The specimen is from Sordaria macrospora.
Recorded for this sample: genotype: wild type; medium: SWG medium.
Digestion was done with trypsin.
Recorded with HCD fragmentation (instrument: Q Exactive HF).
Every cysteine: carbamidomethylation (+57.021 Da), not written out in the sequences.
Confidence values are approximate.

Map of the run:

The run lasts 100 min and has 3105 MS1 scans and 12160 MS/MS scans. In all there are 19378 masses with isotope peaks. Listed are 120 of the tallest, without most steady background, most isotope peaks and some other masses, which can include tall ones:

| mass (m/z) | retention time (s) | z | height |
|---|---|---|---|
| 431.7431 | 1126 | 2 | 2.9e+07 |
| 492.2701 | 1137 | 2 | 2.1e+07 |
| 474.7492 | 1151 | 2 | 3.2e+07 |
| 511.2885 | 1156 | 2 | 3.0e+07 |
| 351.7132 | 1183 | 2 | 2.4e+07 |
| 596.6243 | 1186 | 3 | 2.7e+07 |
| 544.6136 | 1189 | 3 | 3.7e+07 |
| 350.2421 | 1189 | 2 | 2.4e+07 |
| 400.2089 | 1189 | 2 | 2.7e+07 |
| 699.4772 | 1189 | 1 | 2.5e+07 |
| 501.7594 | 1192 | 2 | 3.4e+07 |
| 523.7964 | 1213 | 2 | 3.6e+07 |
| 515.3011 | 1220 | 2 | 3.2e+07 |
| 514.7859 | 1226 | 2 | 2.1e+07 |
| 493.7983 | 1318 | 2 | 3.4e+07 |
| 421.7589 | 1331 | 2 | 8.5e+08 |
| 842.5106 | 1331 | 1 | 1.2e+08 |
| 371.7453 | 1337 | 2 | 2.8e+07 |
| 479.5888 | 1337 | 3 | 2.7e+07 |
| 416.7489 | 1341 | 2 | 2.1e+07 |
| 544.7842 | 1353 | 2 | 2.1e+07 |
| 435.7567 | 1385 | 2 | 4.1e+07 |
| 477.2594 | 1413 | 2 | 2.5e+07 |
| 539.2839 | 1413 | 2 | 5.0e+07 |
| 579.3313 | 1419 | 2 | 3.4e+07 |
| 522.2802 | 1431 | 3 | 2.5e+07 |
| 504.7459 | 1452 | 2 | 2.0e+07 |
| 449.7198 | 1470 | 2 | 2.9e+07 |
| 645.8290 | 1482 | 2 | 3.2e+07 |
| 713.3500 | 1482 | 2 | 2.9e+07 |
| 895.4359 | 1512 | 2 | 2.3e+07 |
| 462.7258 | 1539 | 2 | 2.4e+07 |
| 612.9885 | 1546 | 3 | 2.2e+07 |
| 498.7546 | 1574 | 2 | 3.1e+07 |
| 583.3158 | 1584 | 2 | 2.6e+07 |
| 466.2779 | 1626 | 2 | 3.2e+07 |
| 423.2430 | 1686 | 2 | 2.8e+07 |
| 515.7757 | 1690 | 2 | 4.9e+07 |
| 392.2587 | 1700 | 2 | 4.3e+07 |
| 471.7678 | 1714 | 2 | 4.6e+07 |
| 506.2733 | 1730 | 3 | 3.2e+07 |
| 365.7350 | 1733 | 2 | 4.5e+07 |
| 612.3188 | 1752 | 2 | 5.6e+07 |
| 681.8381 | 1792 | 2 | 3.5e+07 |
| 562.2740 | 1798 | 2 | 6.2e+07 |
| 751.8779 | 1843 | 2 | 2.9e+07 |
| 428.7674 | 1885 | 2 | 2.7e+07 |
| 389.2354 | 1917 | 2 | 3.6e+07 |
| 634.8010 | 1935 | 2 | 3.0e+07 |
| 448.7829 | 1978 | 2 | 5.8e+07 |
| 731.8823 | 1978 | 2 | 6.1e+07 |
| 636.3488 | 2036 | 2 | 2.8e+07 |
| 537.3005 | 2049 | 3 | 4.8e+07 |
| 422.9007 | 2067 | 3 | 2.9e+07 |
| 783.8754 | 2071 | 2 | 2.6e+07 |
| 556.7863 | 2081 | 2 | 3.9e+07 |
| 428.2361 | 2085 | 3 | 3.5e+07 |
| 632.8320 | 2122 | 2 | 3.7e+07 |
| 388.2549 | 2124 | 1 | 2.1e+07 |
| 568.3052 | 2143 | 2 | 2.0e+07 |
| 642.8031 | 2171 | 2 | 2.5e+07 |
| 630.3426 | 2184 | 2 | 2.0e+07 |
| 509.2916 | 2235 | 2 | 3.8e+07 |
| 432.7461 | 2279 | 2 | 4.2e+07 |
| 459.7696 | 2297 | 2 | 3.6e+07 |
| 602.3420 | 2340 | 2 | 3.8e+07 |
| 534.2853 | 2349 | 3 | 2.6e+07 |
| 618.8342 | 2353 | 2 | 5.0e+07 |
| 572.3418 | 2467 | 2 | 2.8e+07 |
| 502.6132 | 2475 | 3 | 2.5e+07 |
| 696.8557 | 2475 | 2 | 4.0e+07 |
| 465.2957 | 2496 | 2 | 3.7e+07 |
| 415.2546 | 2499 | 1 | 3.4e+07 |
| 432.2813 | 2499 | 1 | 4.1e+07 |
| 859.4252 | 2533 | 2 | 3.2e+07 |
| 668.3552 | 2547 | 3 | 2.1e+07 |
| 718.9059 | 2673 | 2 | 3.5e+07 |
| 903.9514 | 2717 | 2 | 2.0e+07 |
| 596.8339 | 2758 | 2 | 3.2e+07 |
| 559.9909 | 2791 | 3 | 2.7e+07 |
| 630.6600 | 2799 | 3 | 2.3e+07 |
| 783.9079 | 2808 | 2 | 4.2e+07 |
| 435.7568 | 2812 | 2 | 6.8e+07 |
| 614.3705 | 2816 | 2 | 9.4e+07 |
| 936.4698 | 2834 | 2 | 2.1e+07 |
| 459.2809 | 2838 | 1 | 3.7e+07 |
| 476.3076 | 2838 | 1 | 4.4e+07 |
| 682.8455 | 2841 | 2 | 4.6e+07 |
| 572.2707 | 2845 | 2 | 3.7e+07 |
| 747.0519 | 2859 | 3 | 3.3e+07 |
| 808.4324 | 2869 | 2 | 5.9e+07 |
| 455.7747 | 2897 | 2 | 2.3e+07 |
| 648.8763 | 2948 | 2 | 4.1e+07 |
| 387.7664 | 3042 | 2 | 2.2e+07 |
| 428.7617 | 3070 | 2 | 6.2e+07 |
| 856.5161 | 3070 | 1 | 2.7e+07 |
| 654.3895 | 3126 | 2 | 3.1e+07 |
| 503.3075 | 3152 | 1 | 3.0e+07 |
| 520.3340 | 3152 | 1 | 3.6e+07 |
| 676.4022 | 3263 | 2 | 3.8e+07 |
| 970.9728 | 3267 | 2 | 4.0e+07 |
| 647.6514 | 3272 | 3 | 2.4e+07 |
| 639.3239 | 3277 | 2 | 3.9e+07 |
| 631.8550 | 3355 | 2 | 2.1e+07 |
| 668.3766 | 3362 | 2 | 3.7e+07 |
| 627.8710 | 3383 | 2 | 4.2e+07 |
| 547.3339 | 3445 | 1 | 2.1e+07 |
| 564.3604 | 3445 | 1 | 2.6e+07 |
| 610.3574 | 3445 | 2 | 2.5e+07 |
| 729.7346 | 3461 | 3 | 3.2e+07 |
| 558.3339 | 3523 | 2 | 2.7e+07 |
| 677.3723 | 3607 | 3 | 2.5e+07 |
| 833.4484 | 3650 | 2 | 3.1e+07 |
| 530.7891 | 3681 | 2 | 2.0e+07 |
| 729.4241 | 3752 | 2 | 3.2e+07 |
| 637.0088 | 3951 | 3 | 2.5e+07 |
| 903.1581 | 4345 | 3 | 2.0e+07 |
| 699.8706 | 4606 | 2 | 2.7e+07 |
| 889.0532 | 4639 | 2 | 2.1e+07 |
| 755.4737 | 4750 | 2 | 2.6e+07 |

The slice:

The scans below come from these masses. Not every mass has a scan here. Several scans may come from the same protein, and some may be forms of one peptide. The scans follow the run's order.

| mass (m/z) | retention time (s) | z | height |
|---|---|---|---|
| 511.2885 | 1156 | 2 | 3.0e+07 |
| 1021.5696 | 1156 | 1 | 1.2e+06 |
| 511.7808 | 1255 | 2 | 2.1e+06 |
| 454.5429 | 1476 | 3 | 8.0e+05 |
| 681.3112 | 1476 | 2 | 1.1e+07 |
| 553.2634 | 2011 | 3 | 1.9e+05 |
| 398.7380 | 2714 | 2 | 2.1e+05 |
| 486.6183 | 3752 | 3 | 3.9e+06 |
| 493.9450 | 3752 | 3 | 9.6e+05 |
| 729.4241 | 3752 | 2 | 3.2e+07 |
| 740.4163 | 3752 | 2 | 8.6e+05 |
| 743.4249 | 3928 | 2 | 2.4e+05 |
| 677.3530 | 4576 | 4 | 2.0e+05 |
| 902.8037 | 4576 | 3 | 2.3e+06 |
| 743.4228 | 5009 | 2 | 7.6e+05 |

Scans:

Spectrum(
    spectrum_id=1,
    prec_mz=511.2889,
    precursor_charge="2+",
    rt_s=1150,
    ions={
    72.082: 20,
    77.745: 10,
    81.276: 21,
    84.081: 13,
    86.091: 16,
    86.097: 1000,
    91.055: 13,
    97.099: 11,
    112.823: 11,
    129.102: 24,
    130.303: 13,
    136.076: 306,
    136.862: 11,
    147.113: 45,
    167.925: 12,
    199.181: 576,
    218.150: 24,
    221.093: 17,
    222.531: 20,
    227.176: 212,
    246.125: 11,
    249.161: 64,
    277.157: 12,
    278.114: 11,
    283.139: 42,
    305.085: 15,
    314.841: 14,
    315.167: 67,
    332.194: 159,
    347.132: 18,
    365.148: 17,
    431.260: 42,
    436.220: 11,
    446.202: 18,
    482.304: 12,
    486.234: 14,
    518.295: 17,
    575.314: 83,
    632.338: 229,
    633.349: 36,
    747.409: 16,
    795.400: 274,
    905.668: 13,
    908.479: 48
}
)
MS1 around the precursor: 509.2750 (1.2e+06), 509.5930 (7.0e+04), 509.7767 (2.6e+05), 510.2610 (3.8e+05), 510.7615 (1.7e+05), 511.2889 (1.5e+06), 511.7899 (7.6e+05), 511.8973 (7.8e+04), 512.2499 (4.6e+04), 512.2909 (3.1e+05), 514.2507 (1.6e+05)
Best match: ILYGGSVNAK, 99%
Marked peaks:
86.097	immonium L/I
199.181	a2
136.076	immonium Y
795.400	y8
632.338	y7
227.176	b2
332.194	y3
575.314	y6
315.167	y3-NH3
249.161	int LY-CO
908.479	y9
147.113	y1
431.260	y4
129.102	y1-H2O
218.150	y2
72.082	immonium V
221.093	int YG
365.148	int YGGS
518.295	y5
84.081	immonium K-NH3
277.157	int LY
278.114	int YGG

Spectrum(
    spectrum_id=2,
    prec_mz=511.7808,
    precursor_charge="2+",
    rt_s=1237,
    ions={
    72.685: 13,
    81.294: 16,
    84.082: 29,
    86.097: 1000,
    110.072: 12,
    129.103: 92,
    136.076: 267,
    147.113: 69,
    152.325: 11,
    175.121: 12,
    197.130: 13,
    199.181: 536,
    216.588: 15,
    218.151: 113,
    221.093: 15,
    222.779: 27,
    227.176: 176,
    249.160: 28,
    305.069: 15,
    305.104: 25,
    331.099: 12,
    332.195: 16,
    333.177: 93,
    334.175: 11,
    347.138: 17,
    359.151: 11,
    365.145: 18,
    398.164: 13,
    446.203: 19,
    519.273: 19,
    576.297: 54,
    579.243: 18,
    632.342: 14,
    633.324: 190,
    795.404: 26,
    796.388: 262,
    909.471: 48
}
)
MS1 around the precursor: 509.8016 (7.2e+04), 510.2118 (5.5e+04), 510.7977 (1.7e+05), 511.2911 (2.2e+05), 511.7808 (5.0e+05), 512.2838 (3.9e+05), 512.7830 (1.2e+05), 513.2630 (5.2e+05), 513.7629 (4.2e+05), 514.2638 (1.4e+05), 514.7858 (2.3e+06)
Against scan 1, this peptide measures about 0.98 Da heavier. The peaks in common include scan 1's b2, y1 and y2. Shifted by that mass: that scan's y3 to 333.177, y5 to 519.273, y6 to 576.297, y7 to 633.324, y8 to 796.388.
Best match: ILYGGSVN[Deamidated]AK, 98%
Marked peaks:
86.097	immonium L/I
199.181	a2
136.076	immonium Y
796.388	y8
633.324	y7
227.176	b2
218.151	y2
333.177	y3
129.103	y1-H2O
147.113	y1
576.297	y6
909.471	y9
84.082	immonium K-NH3
519.273	y5
365.145	int YGGS
221.093	int YG
334.175	int LYG

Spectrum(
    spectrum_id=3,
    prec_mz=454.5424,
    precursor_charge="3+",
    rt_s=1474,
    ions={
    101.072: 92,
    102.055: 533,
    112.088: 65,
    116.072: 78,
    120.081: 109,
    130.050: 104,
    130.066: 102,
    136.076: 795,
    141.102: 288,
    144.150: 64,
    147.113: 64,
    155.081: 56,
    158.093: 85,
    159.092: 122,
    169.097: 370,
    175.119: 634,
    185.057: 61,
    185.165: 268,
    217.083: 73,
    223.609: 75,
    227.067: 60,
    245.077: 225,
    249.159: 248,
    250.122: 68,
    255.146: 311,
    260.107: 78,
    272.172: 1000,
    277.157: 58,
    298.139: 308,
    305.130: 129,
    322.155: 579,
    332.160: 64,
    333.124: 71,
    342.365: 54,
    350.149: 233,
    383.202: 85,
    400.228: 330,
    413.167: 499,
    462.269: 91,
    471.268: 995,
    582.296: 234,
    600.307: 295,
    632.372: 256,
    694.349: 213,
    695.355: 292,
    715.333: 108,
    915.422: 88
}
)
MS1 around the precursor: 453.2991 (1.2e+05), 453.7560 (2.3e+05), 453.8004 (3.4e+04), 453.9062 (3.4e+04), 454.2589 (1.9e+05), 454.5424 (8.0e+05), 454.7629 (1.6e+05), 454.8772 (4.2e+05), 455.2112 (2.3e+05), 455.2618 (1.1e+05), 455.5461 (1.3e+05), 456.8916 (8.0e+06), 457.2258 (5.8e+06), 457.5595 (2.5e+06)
Best match: WYPAEDEAQPR, 99%
Marked peaks:
272.172	y2
471.268	y4
136.076	immonium Y
175.119	y1
322.155	a2
102.055	immonium E
413.167	int PAED
169.097	int PA
400.228	y3
255.146	y2-NH3
298.139	int PAE
600.307	y5
141.102	int PA-CO
582.296	y5-H2O
350.149	b2
245.077	int ED
159.092	immonium W
715.333	y6
101.072	immonium Q
915.422	y8
383.202	y3-NH3
158.093	y1-NH3
217.083	int ED-CO
112.088	immonium R-NH3
332.160	int YPA
227.067	int ED-H2O

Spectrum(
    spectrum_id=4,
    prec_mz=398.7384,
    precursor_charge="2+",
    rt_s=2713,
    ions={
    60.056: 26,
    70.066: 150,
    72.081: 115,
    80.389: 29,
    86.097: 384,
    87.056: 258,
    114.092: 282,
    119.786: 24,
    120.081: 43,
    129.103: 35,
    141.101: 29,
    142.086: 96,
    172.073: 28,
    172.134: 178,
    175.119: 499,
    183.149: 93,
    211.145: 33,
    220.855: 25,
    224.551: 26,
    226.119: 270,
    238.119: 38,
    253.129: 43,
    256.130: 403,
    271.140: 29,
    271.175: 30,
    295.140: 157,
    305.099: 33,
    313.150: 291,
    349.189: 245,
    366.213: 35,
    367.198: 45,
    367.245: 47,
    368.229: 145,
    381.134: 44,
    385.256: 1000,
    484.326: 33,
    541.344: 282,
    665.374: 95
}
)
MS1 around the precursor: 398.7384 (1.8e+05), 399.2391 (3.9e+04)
Best match: [Formyl]-INGVPLR, 90%
Marked peaks:
385.256	y3
175.119	y1
256.130	b2
86.097	immonium L/I
313.150	b3
541.344	y5
114.092	a1
87.056	immonium N
295.140	b3-H2O
70.066	immonium P
368.229	y3-NH3
72.081	immonium V
142.086	b1
183.149	int PL-CO
367.245	y3-H2O
238.119	b2-H2O
484.326	y4
211.145	int PL
271.175	y5²⁺
271.140	int NGV
172.073	int NG

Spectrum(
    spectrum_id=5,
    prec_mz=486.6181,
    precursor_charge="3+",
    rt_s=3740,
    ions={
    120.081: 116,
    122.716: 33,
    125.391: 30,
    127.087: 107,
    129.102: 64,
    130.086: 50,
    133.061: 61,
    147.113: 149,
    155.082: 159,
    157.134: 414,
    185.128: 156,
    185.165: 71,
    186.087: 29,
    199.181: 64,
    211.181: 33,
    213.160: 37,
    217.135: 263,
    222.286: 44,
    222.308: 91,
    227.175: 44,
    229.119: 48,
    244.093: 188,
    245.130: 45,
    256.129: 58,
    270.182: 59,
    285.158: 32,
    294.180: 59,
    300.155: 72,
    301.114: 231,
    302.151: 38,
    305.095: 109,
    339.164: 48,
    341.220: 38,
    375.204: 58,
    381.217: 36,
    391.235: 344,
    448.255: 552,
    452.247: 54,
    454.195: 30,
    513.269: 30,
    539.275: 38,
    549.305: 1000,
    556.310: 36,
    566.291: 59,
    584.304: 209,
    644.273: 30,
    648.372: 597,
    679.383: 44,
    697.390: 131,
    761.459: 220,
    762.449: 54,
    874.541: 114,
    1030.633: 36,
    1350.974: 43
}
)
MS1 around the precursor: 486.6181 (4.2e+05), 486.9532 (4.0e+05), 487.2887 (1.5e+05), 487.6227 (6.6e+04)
Best match: ALDQGVLLVTGPFK, 99%
Marked peaks:
549.305	y5
648.372	y6
448.255	y4
157.134	a2
391.235	y3
217.135	int PF-CO
301.114	int DQG
761.459	y7
584.304	b6
244.093	int DQ
155.082	int GP
185.128	b2
147.113	y1
697.390	b7
120.081	immonium F
874.541	y8
127.087	int GP-CO
300.155	b3
185.165	int VL-CO
199.181	int LL-CO
129.102	y1-H2O
294.180	y2
566.291	b6-H2O
270.182	int GVL
256.129	int TGP
130.086	y1-NH3
229.119	int LD
245.130	int PF
227.175	int LL
679.383	b7-H2O
302.151	int GPF
213.160	int VL
1030.633	y10
556.310	a6
285.158	int QGV
186.087	int QG

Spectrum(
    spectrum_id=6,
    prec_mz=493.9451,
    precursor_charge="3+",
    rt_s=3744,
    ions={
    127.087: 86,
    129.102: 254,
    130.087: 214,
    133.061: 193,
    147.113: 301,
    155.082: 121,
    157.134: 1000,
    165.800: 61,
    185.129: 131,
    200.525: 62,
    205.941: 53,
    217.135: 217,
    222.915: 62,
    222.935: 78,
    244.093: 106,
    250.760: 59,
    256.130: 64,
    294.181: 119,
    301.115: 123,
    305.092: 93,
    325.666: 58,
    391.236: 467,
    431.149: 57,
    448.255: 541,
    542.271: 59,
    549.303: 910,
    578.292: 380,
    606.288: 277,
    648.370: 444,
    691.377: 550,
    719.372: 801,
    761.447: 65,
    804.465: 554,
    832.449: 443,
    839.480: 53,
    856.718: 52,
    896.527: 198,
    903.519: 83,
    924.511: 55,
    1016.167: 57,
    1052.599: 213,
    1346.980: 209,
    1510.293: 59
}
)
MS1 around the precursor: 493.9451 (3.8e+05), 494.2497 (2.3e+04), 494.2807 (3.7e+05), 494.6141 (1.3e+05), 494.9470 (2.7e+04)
Compared with scan 5, this peptide measures about 21.98 Da heavier. Recurring here: that scan's b2, y1, y2, y3, y4, y5, y6 and y7. Shifted by that mass: that scan's b6 to 606.288, b7 to 719.372.
Best match: ALDQGVLLVTGPFK and a sodium ion in place of a proton (+21.982 Da), position not fixed by the fragments, 90%
Marked peaks:
157.134	a2
549.303	y5
719.372	b7
804.465	a8
691.377	a7
448.255	y4
391.236	y3
648.370	y6
832.449	b8
578.292	a6
147.113	y1
606.288	b6
129.102	y1-H2O
130.087	y1-NH3
185.129	b2
155.082	int GP
294.181	y2
127.087	int GP-CO
761.447	y7
256.130	int TGP

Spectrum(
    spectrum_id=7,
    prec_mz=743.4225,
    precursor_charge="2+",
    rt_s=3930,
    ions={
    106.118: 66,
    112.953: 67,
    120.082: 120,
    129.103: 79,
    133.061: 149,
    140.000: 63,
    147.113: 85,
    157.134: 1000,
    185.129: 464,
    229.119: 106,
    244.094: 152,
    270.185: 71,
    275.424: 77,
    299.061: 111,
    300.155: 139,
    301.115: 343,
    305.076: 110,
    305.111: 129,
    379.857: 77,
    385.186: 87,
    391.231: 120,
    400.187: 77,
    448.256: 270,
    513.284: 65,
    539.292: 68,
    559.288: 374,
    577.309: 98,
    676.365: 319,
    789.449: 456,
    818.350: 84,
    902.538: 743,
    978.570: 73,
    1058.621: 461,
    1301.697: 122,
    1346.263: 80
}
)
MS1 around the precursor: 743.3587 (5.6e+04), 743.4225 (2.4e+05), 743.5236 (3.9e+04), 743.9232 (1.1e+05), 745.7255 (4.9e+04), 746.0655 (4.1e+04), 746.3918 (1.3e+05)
Compared with scan 5, the neutral mass is about 28.00 Da heavier. Recurring here: scan 5's b2, b3, y1, y3 and y4. Shifted by that mass: that scan's y6 to 676.365, y7 to 789.449, y8 to 902.538, y10 to 1058.621.
Best match: ALDQGVLLVT[Formyl]GPFK, 90%
Marked peaks:
157.134	a2
902.538	y8
185.129	b2
1058.621	y10
789.449	y7
559.288	y5-H2O
301.115	int DQG
676.365	y6
448.256	y4
244.094	int DQ
300.155	b3
1301.697	y12
120.082	immonium F
391.231	y3
229.119	int LD
147.113	y1
129.103	y1-H2O

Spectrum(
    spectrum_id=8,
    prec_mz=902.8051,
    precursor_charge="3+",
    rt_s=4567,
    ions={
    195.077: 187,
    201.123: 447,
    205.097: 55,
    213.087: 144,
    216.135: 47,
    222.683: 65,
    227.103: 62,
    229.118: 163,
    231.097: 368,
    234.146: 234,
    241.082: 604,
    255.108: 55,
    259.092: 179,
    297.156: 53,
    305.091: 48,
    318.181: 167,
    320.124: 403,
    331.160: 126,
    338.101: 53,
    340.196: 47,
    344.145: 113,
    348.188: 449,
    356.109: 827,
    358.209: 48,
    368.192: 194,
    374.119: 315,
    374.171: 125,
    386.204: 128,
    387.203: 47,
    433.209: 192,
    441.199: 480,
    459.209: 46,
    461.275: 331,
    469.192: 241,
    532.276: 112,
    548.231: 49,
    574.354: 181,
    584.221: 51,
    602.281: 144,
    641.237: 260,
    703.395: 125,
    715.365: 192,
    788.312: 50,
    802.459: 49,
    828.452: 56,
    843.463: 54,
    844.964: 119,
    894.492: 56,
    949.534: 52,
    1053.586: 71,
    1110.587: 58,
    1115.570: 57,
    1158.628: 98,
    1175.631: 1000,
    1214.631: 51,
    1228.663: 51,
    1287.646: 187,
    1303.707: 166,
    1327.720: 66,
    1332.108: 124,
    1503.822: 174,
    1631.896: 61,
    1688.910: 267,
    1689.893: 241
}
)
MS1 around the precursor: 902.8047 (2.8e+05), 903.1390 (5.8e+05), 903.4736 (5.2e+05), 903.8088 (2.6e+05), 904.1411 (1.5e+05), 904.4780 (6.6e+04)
Best match: EEDIDGFLVGGASLKPEFVEIINSK, 99%
Marked peaks:
1175.631	y10
356.109	b3-H2O
241.082	b2-H2O
348.188	y3
201.123	int SL
320.124	int DGF
231.097	a2
461.275	y4
374.119	b3
1688.910	y16
641.237	b6-H2O
469.192	b4-H2O
234.146	y2
433.209	int IDGF
715.365	int PEFVEI
574.354	y5
259.092	b2
1503.822	y13
318.181	int GFL
1303.707	y11
229.118	int DI
602.281	int PEFVE
331.160	y3-NH3
703.395	y6
374.171	int PEF
844.964	y16²⁺
344.145	int DID
1158.628	y22-NH3²⁺
227.103	int PE
1631.896	y15
1110.587	y21²⁺
894.492	y17²⁺
205.097	int GF
949.534	y8
584.221	b5-H2O
788.312	b7-H2O
802.459	y7
216.135	y2-H2O

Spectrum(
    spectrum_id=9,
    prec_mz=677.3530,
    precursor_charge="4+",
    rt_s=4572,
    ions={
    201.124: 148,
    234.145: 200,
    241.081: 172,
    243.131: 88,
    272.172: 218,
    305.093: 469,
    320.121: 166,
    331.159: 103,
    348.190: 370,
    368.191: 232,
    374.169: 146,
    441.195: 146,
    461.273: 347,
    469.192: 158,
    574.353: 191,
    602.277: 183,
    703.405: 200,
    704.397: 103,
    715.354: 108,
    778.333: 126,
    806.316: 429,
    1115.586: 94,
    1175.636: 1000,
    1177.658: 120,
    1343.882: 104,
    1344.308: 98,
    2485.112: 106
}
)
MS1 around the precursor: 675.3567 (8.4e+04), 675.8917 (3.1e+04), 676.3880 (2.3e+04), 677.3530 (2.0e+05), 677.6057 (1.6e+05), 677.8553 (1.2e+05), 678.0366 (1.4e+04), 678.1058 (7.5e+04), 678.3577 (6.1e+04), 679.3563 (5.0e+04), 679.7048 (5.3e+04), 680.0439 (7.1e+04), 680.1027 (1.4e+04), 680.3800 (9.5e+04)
The same neutral mass as scan 8, in a different charge state and at about the same time. Recurring here: scan 8's y2, y3, y4, y5, y6 and y10.
Best match: EEDIDGFLVGGASLKPEFVEIINSK, 90%
Marked peaks:
1175.636	y10
806.316	b7
348.190	y3
461.273	y4
234.145	y2
703.405	y6
574.353	y5
241.081	b2-H2O
469.192	b4-H2O
201.124	int SL
374.169	int PEF
331.159	y3-NH3

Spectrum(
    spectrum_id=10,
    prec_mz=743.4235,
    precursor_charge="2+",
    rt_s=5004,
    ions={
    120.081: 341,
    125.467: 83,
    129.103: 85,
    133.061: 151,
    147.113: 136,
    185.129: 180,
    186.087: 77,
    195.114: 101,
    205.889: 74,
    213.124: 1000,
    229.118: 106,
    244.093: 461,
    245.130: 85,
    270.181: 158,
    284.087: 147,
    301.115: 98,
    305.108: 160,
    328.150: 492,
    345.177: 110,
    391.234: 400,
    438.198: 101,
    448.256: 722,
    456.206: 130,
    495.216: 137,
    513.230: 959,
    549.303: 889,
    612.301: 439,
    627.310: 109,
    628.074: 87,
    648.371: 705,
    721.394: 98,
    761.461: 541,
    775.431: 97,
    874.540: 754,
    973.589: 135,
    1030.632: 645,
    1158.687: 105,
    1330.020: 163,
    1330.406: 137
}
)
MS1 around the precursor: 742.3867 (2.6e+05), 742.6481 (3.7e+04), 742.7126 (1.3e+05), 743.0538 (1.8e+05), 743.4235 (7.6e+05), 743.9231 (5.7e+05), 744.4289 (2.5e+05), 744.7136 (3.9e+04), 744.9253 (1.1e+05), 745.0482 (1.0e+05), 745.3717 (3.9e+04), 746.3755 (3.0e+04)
The same precursor as scan 7, but 18 min later. A modification may sit on another residue here, which would move the fragments between the two sites. Recurring here: scan 7's y1, y3 and y4.
Best match: [Formyl]-ALDQGVLLVTGPFK, 90%
Marked peaks:
213.124	b2
513.230	b5
549.303	y5
874.540	y8
448.256	y4
648.371	y6
1030.632	y10
761.461	y7
328.150	b3
244.093	int DQ
612.301	b6
391.234	y3
120.081	immonium F
185.129	a2
270.181	int GVL
495.216	b5-H2O
147.113	y1
456.206	b4
229.118	int LD
1158.687	y11
438.198	b4-H2O
195.114	b2-H2O
301.115	int DQG
245.130	int PF
129.103	y1-H2O
186.087	int QG

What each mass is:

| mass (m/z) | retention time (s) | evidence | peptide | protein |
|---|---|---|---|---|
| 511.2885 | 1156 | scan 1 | ILYGGSVNAK | Triosephosphate isomerase (A0A8S8ZJU5) |
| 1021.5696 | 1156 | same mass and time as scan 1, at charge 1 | ILYGGSVNAK | Triosephosphate isomerase (A0A8S8ZJU5) |
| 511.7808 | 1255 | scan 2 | ILYGGSVN[Deamidated]AK | Triosephosphate isomerase (A0A8S8ZJU5) |
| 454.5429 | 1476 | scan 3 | WYPAEDEAQPR | 60S ribosomal protein L6 (A0A8S9A6G8) |
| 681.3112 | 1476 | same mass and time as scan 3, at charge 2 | WYPAEDEAQPR | 60S ribosomal protein L6 (A0A8S9A6G8) |
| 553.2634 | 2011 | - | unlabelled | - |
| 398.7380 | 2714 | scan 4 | [Formyl]-INGVPLR | 60S ribosomal protein L6 (A0A8S9A6G8) |
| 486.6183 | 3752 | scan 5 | ALDQGVLLVTGPFK | 60S ribosomal protein L6 (A0A8S9A6G8) |
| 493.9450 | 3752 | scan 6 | ALDQGVLLVTGPFK and a sodium ion in place of a proton (+21.982 Da), position not fixed by the fragments | 60S ribosomal protein L6 (A0A8S9A6G8) |
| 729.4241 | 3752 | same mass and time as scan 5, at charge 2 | ALDQGVLLVTGPFK | 60S ribosomal protein L6 (A0A8S9A6G8) |
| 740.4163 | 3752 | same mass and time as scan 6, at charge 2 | ALDQGVLLVTGPFK with a sodium ion in place of a proton (+21.982 Da); the site is not settled | 60S ribosomal protein L6 (A0A8S9A6G8) |
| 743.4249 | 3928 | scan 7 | ALDQGVLLVT[Formyl]GPFK | 60S ribosomal protein L6 (A0A8S9A6G8) |
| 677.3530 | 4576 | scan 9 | EEDIDGFLVGGASLKPEFVEIINSK | Triosephosphate isomerase (A0A8S8ZJU5) |
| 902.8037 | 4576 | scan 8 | EEDIDGFLVGGASLKPEFVEIINSK | Triosephosphate isomerase (A0A8S8ZJU5) |
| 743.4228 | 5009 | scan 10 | [Formyl]-ALDQGVLLVTGPFK | 60S ribosomal protein L6 (A0A8S9A6G8) |

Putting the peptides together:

- Scans 1, 2, 8 and 9: 2 peptides of Triosephosphate isomerase (SMACR_02004, A0A8S8ZJU5). These scans cover residues 208-217 and 225-249 of its 250 residues.
- Scans 3, 4, 5, 6, 7 and 10: 3 peptides of 60S ribosomal protein L6 (SMACR_04364, A0A8S9A6G8). These scans cover residues 29-39 and 77-97 of its 202 residues.